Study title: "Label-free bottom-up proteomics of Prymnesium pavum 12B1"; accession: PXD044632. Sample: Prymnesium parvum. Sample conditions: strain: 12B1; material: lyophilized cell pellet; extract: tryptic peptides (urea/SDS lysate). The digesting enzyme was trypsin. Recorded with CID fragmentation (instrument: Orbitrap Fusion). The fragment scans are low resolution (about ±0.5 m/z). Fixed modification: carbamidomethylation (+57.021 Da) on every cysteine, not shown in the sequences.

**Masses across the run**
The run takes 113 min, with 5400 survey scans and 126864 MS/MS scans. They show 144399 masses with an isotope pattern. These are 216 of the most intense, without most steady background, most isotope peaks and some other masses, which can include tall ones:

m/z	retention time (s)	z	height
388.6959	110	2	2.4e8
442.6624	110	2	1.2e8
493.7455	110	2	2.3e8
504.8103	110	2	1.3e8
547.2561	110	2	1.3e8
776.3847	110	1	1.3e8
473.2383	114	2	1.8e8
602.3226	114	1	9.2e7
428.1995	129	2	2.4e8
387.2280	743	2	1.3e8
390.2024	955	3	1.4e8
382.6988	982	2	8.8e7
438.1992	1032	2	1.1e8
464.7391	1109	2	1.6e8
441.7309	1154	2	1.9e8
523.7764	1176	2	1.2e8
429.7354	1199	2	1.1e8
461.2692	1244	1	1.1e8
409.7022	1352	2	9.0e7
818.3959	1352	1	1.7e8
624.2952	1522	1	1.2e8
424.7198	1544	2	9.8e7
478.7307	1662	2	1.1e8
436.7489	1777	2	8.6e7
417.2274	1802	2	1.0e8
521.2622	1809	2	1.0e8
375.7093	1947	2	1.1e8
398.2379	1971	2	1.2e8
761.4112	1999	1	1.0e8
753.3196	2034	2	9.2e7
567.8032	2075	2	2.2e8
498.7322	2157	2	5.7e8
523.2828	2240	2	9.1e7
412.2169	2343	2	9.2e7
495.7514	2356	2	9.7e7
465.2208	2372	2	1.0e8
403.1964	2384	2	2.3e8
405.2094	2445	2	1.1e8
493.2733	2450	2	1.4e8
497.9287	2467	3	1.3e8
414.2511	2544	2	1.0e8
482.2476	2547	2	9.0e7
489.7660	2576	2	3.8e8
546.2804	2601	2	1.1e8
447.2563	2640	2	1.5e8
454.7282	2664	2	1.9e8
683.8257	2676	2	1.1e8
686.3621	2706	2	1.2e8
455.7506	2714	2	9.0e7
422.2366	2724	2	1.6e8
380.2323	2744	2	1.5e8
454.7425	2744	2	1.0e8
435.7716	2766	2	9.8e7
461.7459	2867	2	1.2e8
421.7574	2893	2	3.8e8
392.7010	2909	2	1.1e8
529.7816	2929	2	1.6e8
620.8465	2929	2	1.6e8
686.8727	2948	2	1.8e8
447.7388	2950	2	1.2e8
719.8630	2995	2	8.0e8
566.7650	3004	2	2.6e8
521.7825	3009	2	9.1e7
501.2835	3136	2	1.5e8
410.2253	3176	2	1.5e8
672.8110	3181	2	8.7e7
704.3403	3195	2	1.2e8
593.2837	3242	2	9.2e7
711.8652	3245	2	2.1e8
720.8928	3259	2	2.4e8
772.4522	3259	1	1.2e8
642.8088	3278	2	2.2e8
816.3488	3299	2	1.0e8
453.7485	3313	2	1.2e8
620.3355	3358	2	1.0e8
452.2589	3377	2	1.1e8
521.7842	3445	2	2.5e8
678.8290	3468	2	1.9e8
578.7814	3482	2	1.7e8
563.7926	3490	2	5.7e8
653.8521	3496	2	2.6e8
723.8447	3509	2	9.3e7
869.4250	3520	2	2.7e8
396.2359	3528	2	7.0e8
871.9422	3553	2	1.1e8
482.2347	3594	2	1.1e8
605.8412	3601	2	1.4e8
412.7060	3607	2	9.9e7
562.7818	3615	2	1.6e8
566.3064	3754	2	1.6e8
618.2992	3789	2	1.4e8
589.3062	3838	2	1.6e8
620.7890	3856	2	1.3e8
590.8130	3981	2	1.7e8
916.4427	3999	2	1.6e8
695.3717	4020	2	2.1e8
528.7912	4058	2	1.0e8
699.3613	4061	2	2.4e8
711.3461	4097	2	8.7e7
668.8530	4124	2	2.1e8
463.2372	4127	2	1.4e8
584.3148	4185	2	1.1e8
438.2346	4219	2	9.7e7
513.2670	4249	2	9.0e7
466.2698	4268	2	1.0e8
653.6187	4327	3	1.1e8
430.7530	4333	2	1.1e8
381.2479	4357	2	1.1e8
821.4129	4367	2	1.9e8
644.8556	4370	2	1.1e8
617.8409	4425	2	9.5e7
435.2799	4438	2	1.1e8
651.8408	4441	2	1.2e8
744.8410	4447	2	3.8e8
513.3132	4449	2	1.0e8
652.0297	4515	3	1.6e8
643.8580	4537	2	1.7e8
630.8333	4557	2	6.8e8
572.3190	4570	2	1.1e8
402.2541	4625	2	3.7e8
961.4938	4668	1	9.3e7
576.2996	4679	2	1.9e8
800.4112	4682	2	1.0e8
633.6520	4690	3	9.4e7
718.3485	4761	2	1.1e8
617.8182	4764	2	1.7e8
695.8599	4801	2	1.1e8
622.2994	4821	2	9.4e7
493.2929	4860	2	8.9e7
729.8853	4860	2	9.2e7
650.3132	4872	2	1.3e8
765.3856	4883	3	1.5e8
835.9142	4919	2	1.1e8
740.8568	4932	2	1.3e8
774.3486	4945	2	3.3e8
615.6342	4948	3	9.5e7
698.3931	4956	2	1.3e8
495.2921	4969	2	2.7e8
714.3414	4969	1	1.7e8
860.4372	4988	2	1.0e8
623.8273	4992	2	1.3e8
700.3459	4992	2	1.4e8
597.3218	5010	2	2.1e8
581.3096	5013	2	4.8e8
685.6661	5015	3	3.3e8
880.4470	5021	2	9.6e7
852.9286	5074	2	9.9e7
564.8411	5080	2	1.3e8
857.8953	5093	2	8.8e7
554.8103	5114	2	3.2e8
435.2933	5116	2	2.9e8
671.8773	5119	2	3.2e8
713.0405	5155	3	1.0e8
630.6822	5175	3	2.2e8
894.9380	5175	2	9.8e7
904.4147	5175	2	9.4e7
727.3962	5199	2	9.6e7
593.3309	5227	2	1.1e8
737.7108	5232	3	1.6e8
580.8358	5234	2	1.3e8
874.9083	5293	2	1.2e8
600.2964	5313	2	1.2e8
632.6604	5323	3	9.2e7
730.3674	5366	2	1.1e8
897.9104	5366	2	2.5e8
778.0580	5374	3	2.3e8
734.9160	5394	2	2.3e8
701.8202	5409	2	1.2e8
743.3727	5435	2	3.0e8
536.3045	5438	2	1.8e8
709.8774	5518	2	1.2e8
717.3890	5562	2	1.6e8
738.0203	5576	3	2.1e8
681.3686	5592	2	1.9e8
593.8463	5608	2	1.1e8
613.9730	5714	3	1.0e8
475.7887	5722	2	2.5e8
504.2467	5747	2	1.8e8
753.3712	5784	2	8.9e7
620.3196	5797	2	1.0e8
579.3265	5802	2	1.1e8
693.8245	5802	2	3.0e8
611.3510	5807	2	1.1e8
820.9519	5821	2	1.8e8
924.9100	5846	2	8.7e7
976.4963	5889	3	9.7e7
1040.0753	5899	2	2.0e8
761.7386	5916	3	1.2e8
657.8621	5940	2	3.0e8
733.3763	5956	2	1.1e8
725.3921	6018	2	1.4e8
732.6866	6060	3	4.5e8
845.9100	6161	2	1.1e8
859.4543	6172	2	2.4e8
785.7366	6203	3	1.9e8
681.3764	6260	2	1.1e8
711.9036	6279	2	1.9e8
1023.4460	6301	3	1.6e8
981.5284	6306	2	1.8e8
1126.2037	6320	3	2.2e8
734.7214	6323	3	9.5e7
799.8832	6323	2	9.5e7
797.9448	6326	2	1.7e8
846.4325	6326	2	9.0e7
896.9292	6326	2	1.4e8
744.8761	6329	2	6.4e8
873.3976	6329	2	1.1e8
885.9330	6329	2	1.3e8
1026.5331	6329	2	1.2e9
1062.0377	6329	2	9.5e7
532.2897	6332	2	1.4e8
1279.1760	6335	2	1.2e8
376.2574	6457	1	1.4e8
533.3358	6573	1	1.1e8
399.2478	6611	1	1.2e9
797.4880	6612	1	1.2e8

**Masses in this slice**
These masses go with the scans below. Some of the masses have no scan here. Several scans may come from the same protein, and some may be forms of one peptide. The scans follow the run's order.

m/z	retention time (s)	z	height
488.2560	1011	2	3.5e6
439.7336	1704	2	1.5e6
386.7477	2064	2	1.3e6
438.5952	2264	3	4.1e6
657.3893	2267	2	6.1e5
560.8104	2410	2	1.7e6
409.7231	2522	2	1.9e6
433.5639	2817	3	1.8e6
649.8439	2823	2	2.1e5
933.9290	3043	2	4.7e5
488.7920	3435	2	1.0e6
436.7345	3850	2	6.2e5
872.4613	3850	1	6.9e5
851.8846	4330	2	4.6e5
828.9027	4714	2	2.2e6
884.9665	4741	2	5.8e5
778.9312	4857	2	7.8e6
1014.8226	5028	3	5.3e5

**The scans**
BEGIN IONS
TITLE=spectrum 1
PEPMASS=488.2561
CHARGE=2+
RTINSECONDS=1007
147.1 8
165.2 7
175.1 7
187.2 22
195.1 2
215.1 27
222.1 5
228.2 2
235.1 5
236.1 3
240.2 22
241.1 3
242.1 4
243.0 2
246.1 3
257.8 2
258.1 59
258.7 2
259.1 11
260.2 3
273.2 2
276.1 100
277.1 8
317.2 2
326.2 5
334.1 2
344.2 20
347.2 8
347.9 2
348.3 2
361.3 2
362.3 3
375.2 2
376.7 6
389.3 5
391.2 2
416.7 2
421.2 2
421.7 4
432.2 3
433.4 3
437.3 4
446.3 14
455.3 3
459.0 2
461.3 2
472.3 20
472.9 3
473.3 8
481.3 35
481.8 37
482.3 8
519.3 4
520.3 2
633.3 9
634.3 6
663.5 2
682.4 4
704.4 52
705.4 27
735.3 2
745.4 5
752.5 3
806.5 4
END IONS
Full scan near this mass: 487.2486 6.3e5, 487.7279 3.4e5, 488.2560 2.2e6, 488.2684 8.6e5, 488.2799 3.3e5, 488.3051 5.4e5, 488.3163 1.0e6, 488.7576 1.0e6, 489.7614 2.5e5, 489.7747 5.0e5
Rank 1: unassigned

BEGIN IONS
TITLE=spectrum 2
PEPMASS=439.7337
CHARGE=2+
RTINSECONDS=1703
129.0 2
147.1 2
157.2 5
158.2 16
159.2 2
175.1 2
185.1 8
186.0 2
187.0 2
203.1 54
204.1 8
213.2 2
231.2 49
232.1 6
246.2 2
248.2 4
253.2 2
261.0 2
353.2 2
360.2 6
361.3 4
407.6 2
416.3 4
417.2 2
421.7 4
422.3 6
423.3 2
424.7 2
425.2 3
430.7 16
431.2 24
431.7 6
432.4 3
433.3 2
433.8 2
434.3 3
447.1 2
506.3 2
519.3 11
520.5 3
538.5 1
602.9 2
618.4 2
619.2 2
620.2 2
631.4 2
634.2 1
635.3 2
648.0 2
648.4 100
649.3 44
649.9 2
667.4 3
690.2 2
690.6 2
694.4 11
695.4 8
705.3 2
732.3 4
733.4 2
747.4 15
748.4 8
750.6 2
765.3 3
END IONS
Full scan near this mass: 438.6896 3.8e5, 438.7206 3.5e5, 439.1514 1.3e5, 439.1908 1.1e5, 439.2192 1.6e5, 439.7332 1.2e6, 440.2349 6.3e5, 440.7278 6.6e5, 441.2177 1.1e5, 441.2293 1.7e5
Rank 1: MVESAITK, 0.99
Fragment matches:
y6	648.4
a2	203.1
b2	231.2
y6 M+1	649.3
prec-H2O^2	430.7
y7	747.4
y5	519.3
y7 M+1	748.4
b3	360.2
b7	732.3
y2	248.2
y3	361.3
y5 M+1	520.5
b7 M+1	733.4

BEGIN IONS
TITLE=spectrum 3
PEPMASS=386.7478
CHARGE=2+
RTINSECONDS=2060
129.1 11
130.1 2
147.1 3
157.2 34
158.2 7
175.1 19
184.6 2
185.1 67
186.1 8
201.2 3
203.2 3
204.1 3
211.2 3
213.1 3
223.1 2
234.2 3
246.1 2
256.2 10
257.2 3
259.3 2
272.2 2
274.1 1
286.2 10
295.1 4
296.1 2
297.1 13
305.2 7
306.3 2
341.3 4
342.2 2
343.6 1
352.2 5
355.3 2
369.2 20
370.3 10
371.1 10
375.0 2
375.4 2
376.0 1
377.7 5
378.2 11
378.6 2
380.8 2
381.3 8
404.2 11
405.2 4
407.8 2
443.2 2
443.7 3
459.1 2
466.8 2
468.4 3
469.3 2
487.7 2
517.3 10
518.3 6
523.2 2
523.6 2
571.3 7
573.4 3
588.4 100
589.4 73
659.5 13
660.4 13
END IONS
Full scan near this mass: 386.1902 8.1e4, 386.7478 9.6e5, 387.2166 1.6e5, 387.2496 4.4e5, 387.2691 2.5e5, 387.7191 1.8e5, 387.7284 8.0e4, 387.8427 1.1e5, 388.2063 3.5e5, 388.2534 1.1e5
Rank 1: LAALVASK, 0.99
Fragment matches:
y6	588.4
b2	185.1
a2	157.2
b4	369.2
y7	659.5
y4	404.2
y1-H2O	129.1
y5	517.3
b3	256.2
y3	305.2
y6-NH3	571.3
y4 M+1	405.2
a4	341.3
y2	234.2
b5	468.4
y1	147.1

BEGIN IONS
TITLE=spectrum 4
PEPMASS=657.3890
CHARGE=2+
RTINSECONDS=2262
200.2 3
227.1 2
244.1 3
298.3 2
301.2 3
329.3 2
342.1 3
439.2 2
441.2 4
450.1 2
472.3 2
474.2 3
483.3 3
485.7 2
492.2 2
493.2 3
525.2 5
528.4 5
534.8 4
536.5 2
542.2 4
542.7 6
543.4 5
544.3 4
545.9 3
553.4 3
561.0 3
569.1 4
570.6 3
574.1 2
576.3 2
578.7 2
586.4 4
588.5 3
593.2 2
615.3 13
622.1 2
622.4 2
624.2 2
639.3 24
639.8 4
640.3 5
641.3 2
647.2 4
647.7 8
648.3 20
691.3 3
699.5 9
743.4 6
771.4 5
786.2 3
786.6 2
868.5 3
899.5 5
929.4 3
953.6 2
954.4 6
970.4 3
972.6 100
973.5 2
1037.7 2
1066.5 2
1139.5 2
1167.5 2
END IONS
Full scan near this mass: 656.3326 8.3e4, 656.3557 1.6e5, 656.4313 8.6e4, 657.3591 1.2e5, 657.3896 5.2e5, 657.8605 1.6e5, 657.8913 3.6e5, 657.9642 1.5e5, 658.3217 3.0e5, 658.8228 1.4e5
Rank 1: AAAKPALALTTGTK, 0.99
Fragment matches:
y10	972.6
prec-H2O^2	648.3
b4	342.1
y7	691.3
b6-NH3	493.2
y10 M+1	973.5
y8-H2O	786.6
b5	439.2
b6-H2O	492.2
b13	1167.5

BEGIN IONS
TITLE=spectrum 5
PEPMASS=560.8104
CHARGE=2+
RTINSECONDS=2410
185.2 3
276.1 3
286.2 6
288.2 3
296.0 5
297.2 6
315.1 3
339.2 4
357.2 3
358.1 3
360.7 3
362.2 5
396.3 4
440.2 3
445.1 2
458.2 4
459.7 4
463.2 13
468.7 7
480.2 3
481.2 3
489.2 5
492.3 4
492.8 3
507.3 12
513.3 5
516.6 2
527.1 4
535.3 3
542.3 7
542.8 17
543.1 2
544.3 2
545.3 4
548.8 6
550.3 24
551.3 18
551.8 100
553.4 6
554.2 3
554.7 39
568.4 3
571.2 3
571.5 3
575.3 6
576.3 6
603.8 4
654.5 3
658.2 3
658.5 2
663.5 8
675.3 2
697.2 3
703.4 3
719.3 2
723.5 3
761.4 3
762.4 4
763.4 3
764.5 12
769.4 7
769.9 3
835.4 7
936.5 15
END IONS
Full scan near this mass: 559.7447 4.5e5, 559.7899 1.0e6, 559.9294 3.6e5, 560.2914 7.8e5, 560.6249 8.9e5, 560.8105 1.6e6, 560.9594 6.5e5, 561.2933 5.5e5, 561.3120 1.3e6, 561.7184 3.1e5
Rank 1: ALTATLSTTNK, 0.99
Fragment matches:
prec-H2O^2	551.8
y5	550.3
y9	936.5
y4	463.2
y7	764.5
y6	663.5
y8	835.4
b3	286.2
b6-H2O	553.4
y3	362.2
b4-H2O	339.2
b5	458.2
b2	185.2
b6	571.5
b6-H2O M+1	554.2
b5-H2O	440.2
b4	357.2
b7	658.5

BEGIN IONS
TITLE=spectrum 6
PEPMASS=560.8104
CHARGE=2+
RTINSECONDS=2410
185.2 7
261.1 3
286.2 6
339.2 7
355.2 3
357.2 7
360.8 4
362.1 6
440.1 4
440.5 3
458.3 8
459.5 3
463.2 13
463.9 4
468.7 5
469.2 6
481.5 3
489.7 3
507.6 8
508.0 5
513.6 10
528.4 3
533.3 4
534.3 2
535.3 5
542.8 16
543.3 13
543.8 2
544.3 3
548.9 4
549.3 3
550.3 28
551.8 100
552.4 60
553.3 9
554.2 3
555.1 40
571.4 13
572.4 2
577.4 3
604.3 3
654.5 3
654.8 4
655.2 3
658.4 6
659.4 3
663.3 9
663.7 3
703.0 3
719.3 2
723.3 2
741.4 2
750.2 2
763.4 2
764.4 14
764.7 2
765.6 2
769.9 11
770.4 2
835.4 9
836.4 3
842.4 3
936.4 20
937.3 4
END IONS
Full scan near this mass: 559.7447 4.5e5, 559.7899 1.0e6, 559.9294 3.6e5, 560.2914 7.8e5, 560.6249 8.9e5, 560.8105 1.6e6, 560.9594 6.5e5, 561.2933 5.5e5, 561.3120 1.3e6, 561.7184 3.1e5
Same precursor as scan 5 and at about the same time. The peaks in common include scan 5's b7, y3, y4, y5, y6, y7, y8 and y9.
Rank 1: ALTATLSTTNK, 0.99
Fragment matches:
prec-H2O^2	551.8
y5	550.3
y9	936.4
y7	764.4
a6	543.3
y4	463.2
b6	571.4
y6	663.3
y8	835.4
b5	458.3
b4-H2O	339.2
b2	185.2
b4	357.2
b7	658.4
b3	286.2
y3	362.1
y5-NH3	533.3
y9 M+1	937.3
y8 M+1	836.4
b9-H2O	842.4
y2	261.1
b7 M+1	659.4
b6 M+1	572.4
b8-H2O	741.4

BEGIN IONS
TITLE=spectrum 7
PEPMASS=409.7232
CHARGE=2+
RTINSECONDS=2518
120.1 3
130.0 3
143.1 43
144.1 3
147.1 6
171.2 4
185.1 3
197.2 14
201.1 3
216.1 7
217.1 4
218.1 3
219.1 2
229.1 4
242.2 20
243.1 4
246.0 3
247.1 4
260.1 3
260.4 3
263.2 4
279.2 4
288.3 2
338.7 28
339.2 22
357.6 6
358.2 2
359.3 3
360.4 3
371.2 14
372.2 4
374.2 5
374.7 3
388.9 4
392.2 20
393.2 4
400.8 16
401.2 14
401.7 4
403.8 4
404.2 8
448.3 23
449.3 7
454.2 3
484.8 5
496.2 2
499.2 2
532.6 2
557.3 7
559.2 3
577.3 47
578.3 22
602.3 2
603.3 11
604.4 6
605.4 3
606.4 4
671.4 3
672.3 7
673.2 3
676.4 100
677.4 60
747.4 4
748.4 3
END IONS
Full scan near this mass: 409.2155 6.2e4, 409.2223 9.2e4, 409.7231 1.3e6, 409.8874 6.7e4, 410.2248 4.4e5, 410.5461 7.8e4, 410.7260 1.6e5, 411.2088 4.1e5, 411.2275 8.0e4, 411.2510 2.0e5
Rank 1: AAVEGMLK, 0.99
Fragment matches:
y6	676.4
y5	577.3
b2	143.1
y6^2	338.7
y4	448.3
y5 M+1	578.3
b3	242.2
prec-H2O^2	400.8
b4	371.2
b7	672.3
y4 M+1	449.3
y1	147.1
y7	747.4
b4 M+1	372.2
b7 M+1	673.2

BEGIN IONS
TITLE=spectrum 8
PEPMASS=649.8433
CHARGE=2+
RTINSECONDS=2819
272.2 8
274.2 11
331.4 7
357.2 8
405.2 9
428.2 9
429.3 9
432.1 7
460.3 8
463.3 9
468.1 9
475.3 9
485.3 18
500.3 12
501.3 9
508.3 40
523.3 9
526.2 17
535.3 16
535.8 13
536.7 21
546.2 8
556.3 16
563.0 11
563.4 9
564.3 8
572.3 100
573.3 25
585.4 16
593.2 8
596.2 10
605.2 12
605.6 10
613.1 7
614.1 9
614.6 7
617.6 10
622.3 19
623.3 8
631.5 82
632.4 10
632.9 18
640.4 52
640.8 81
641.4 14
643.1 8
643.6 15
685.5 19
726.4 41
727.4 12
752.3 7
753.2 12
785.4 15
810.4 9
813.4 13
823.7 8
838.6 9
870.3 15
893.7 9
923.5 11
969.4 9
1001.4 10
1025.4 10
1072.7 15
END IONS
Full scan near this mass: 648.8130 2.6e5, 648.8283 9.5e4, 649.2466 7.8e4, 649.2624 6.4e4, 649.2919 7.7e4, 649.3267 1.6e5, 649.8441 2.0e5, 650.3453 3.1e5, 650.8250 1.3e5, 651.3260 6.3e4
Rank 1: LLAESYNPHVR, 0.99
Fragment matches:
prec-H2O^2	640.8
y4	508.3
y9^2	536.7
y5	622.3
y9	1072.7
y6	785.4
y2	274.2
y8	1001.4
b9	1025.4
y5 M+1	623.3

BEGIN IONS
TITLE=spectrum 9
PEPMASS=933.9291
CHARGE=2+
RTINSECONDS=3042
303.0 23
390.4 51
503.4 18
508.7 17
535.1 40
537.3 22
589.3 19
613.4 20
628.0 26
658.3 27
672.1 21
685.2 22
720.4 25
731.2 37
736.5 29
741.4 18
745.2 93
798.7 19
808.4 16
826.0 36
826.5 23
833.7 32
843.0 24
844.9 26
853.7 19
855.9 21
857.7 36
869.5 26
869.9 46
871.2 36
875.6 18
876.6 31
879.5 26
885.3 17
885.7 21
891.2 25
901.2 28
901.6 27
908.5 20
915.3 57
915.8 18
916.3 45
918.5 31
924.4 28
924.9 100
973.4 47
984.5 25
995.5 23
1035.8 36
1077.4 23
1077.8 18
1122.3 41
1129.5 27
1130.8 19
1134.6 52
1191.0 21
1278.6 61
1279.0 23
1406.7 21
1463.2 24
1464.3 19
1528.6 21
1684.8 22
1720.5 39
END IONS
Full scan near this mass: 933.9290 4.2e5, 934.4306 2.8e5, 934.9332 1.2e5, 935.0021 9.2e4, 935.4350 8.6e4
Rank 1: GASTSGQGSGGGSMGNALSGVK, 0.99
Fragment matches:
prec-H2O^2	924.9
y8	745.2
y15	1278.6
y13	1134.6
y4	390.4
b13-H2O	973.4
y20^2	869.9
b14	1122.3
b21	1720.5
y9	876.6
y12	1077.4
y19^2	826.5
y3	303.0
y16	1406.7
b7	589.3
y5	503.4

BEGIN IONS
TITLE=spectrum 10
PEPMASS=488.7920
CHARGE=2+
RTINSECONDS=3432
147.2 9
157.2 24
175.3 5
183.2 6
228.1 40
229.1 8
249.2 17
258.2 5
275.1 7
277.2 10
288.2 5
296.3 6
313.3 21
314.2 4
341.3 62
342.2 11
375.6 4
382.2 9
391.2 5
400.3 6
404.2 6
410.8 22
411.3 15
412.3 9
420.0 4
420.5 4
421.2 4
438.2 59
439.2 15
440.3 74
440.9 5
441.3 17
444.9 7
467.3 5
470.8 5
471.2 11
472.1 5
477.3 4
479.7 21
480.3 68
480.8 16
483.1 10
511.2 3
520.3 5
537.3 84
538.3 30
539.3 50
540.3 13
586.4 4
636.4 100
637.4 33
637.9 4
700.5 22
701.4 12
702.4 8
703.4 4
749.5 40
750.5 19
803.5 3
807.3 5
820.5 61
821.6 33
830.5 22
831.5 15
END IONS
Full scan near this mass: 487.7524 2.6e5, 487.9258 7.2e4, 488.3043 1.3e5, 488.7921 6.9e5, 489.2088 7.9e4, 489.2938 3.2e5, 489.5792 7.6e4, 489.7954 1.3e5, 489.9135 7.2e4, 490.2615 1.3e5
Rank 1: GVALVVYQK, 0.99
Fragment matches:
y5	636.4
y4	537.3
b5	440.3
prec-H2O^2	480.3
b4	341.3
y7	820.5
y3	438.2
b6	539.3
y6	749.5
b3	228.1
y7 M+1	821.6
y5 M+1	637.4
y4 M+1	538.3
b2	157.2
y7^2	410.8
b8	830.5
a4	313.3
y6 M+1	750.5
y3 M+1	439.2
b6 M+1	540.3
y1	147.2
y2	275.1
y2-NH3	258.2
y4-NH3	520.3
y7-NH3	803.5

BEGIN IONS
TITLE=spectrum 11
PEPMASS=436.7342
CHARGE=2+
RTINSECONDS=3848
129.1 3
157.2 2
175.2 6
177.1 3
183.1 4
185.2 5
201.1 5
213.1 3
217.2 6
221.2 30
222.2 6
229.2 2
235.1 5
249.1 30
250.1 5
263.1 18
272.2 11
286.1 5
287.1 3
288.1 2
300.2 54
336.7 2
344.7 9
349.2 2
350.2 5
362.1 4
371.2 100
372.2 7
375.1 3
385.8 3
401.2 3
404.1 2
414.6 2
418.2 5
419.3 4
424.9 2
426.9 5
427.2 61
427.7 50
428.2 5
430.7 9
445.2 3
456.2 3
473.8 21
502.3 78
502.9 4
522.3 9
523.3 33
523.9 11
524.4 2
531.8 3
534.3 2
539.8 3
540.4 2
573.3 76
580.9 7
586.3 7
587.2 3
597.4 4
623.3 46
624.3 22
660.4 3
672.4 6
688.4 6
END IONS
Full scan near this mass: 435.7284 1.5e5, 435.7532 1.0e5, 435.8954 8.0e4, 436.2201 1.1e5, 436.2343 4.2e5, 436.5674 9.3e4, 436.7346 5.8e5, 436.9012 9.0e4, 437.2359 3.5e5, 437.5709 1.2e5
Rank 1: (+42.01)-SAVAMPVR, 0.98
Fragment matches:
y3 or b4	371.2
y4	502.3
y5	573.3
b3	300.2
prec-H2O^2	427.7
a3	272.2
y1	175.2
y6	672.4
b2	201.1
b2-H2O	183.1

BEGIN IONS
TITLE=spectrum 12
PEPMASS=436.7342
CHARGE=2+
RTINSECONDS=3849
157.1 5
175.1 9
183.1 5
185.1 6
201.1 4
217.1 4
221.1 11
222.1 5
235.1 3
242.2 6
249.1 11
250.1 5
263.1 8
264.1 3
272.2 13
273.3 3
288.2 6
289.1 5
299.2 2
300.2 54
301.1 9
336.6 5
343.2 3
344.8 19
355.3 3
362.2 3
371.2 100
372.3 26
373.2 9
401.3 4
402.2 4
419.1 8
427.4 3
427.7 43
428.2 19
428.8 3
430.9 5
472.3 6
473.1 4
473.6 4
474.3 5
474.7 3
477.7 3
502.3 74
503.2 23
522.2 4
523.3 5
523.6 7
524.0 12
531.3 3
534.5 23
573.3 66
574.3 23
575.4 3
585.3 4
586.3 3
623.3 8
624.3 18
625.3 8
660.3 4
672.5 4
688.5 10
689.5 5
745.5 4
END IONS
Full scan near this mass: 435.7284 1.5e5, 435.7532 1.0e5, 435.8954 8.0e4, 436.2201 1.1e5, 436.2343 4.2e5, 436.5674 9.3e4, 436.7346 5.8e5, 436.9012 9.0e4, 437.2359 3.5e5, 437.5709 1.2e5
Same precursor as scan 11 and at about the same time. The peaks in common include scan 11's b2, b3, y1, y4, y5 and y6.
Rank 1: (+42.01)-SAVAMPVR, 0.99
Fragment matches:
y3 or b4	371.2
y4	502.3
y5	573.3
b3	300.2
prec-H2O^2	427.7
y5 M+1	574.3
y4 M+1	503.2
a3	272.2
y1	175.1
b2-H2O	183.1
a5	474.3
y1-H2O	157.1
y6	672.5
b2	201.1
a4	343.2

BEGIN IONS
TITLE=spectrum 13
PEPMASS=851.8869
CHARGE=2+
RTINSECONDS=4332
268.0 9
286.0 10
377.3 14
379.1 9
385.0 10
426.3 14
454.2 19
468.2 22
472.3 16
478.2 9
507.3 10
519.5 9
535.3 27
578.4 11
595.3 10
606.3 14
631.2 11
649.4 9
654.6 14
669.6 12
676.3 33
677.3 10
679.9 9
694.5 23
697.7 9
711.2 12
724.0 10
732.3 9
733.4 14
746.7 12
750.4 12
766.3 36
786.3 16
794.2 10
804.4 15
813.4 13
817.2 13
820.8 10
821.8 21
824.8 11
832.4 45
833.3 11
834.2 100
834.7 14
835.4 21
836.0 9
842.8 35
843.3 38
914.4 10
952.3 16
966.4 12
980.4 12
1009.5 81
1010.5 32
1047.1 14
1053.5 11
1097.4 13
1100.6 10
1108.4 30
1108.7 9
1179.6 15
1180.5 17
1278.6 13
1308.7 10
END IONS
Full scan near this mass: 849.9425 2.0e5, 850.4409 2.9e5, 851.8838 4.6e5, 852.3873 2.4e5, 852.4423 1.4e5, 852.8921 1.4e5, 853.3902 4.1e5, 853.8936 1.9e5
Rank 1: YGATMAVGVSCAGTAMR, 0.99
Fragment matches:
y10	1009.5
b9-H2O	832.4
y7	766.3
prec-H2O^2	842.8
b7-H2O	676.3
y10 M+1	1010.5
y11	1108.4
y5	535.3
b7	694.5
y9	952.3
y12	1179.6
y6	606.3
y3	377.3
b11	1097.4
b9-H2O M+1	833.3
b6	595.3
b7-H2O M+1	677.3
y4	478.2

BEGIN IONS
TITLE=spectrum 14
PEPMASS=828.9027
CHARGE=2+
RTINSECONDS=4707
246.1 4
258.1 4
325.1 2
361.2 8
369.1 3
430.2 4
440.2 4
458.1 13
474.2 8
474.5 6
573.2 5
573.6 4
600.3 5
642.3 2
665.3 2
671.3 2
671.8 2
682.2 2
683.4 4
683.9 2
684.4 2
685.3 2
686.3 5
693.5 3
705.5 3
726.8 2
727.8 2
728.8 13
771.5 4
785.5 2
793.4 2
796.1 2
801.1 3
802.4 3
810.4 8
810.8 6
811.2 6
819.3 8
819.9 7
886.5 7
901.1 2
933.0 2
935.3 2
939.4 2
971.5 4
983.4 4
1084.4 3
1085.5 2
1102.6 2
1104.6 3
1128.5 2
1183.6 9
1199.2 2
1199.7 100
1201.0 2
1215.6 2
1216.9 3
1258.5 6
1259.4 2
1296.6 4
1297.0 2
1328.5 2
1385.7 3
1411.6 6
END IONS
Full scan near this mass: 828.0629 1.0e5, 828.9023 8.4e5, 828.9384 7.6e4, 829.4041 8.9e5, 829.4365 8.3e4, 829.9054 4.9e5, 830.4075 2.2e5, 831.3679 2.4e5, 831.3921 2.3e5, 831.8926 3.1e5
Rank 1: AEAGEPSEAELVIDAR, 0.99
Fragment matches:
y11	1199.7
y14^2	728.8
b5	458.1
b12	1183.6
y4	474.2
y3	361.2
prec-H2O^2	819.9
y8	886.5
b14	1411.6
y6	686.3
y11^2	600.3
y5	573.2
b8	771.5
b13	1296.6
b10	971.5
b5-H2O	440.2
a5	430.2
y2	246.1
y13	1385.7
b11	1084.4
y13^2	693.5
y15^2	793.4
b7	642.3
y12	1328.5

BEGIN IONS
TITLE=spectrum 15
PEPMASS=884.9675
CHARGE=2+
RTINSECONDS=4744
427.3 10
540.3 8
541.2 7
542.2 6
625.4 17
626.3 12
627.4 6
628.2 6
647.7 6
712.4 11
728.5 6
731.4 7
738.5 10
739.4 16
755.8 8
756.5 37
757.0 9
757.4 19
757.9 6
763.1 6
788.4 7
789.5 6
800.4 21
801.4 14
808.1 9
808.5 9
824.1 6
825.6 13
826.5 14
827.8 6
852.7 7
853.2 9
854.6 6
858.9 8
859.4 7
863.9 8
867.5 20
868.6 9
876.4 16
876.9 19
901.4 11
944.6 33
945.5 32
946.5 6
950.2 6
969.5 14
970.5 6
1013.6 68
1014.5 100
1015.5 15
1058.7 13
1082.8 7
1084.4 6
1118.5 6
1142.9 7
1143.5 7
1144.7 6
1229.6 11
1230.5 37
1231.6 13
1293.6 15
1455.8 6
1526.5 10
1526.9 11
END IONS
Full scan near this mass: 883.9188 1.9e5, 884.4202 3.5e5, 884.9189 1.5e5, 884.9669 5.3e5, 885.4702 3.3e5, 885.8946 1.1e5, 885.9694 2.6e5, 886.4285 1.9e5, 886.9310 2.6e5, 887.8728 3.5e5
Rank 1: LIEAISEPGAGDTSLAPK, 0.90
Fragment matches:
y11	1013.6
b7	756.5
a8	825.6
y13	1229.6
b4	427.3
b7-H2O	738.5
b5	540.3
y9	859.4
y8	788.4
y7	731.4
a7	728.5

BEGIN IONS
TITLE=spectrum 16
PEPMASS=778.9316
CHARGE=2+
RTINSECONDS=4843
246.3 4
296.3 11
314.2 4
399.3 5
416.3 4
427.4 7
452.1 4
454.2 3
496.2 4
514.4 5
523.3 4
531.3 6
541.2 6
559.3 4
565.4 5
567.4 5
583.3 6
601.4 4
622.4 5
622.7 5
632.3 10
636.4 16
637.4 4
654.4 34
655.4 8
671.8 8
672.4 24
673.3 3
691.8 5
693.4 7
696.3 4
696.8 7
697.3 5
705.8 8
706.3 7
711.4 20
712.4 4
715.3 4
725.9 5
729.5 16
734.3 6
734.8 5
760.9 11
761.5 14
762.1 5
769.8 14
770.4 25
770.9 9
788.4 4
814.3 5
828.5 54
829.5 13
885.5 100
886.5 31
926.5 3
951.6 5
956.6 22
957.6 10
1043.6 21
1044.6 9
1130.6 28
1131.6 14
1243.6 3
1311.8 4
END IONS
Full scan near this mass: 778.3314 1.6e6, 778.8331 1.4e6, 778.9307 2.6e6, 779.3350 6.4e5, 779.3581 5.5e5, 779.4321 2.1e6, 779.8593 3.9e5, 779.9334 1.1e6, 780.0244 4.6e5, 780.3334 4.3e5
Rank 1: LTVLSSAGPVTDAVAR, 0.99
Fragment matches:
y9	885.5
y8	828.5
b7-H2O	654.4
y9 M+1	886.5
y12	1130.6
b7	672.4
y10	956.6
y11	1043.6
b8-H2O	711.4
b8	729.5
y12 M+1	1131.6
prec-H2O^2	769.8
y8 M+1	829.5
b3-H2O	296.3
y6	632.3
y10 M+1	957.6
y11 M+1	1044.6
b7-H2O M+1	655.4
b4	427.4
b6-H2O	583.3
y5	531.3
b5	514.4
y13^2	622.4
b8-H2O M+1	712.4
b3	314.2
y4	416.3
b14	1311.8
y2	246.3
b6	601.4
b7 M+1	673.3

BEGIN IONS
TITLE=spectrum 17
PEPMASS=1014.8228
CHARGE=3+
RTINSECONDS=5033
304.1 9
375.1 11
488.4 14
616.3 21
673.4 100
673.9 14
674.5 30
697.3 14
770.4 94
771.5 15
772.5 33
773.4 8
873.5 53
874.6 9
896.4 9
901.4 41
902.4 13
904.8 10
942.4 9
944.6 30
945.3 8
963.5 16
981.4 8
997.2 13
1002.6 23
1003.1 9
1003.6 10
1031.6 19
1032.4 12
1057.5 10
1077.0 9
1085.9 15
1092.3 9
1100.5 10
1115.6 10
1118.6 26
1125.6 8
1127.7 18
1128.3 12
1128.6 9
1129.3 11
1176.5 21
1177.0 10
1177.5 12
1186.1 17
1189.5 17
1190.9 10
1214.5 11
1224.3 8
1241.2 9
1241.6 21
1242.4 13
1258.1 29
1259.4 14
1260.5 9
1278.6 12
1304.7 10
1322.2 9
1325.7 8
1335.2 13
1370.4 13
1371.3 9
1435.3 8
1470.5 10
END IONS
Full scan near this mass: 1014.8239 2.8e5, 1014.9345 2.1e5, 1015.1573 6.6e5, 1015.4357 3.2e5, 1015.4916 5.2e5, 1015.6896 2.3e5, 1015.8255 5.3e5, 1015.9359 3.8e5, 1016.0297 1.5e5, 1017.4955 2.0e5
Rank 1: AEISGAPAPVGKDEGMEVDASSATVGQLAER, 0.99
Fragment matches:
y6	673.4
y8	873.5
y7	772.5
y9	944.6
y11	1118.6
b13-NH3 or b25-H2O^2	1176.5
y5	616.3
y10	1031.6
y12	1189.5
b23^2	1085.9
b8	697.3
y4	488.4
b29^2	1370.4
y10 M+1	1032.4
y3	375.1
y13	1304.7
y2	304.1
y8 M+1	874.6
b28-H2O^2	1325.7
y7 M+1	773.4

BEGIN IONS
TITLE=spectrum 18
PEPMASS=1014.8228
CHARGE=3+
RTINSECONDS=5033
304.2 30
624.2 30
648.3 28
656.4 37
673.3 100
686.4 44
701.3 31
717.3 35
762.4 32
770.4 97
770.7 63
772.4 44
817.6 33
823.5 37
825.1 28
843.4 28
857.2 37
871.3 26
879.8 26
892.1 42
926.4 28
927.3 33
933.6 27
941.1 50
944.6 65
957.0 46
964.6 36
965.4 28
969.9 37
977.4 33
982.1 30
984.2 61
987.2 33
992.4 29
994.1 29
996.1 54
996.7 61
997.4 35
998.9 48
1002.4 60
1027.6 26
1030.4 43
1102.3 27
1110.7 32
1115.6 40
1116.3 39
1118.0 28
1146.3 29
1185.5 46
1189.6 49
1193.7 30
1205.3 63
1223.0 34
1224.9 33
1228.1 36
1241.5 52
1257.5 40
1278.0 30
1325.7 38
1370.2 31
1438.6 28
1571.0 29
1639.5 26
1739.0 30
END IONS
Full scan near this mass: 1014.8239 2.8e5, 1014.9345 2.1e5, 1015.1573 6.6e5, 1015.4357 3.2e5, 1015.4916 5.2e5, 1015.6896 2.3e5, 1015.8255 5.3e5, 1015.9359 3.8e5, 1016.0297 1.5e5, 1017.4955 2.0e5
The same precursor as scan 17 and at about the same time. Recurring here: scan 17's b29^2, y2, y6, y7, y9 and y12.
Rank 1: AEISGAPAPVGKDEGMEVDASSATVGQLAER, 0.90
Fragment matches:
y6	673.3
y9	944.6
y12	1189.6
b25^2	1185.5
y7	772.4
y25^2	1257.5
b19^2	927.3
b29^2	1370.2
y2	304.2
b13	1193.7
b27^2	1278.0
b18	1739.0
y9-H2O	926.4
b17	1639.5

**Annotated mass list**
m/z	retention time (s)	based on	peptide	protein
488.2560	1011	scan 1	no label	-
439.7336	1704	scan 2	MVESAITK	26S proteasome regulatory subunit RPN2 C-terminal domain-containing protein (A0AB34JV60)
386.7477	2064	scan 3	LAALVASK	26S proteasome regulatory subunit RPN2 C-terminal domain-containing protein (A0AB34JV60)
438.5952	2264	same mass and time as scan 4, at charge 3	AAAKPALALTTGTK	RRM domain-containing protein (A0AB34IC98)
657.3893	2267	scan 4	AAAKPALALTTGTK	RRM domain-containing protein (A0AB34IC98)
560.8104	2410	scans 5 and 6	ALTATLSTTNK	26S proteasome regulatory subunit RPN2 C-terminal domain-containing protein (A0AB34JV60)
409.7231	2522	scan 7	AAVEGMLK	26S proteasome regulatory subunit RPN2 C-terminal domain-containing protein (A0AB34JV60)
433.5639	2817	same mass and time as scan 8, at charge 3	LLAESYNPHVR	26S proteasome regulatory subunit RPN2 C-terminal domain-containing protein (A0AB34JV60)
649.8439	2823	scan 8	LLAESYNPHVR	26S proteasome regulatory subunit RPN2 C-terminal domain-containing protein (A0AB34JV60)
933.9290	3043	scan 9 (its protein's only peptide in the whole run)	GASTSGQGSGGGSMGNALSGVK	Peptide-methionine (R)-S-oxide reductase (A0AB34JTB8) (rests on one peptide)
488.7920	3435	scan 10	GVALVVYQK	RRM domain-containing protein (A0AB34IC98)
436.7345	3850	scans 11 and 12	(+42.01)-SAVAMPVR	26S proteasome regulatory subunit RPN2 C-terminal domain-containing protein (A0AB34JV60)
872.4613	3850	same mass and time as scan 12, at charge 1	(+42.01)-SAVAMPVR	26S proteasome regulatory subunit RPN2 C-terminal domain-containing protein (A0AB34JV60)
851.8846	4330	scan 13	YGATMAVGVSCAGTAMR	26S proteasome regulatory subunit RPN2 C-terminal domain-containing protein (A0AB34JV60)
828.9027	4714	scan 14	AEAGEPSEAELVIDAR	26S proteasome regulatory subunit RPN2 C-terminal domain-containing protein (A0AB34JV60)
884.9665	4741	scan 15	LIEAISEPGAGDTSLAPK	U-box domain-containing protein (A0AB34K1B0)
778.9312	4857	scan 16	LTVLSSAGPVTDAVAR	RRM domain-containing protein (A0AB34IC98)
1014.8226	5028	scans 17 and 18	AEISGAPAPVGKDEGMEVDASSATVGQLAER	26S proteasome regulatory subunit RPN2 C-terminal domain-containing protein (A0AB34JV60)

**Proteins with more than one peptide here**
- Scans 2, 3, 5, 6, 7, 8, 11, 12, 13, 14, 17 and 18: 9 peptides of 26S proteasome regulatory subunit RPN2 C-terminal domain-containing protein (AB1Y20_019480, A0AB34JV60). These scans cover residues 2-9, 67-74, 130-145, 153-160, 658-685, 848-858, 891-898 and 915-945 of its 1059 residues.
- Scans 4, 10 and 16: 3 peptides of RRM domain-containing protein (AB1Y20_016262, A0AB34IC98). These scans cover residues 119-132, 166-174 and 197-212 of its 290 residues.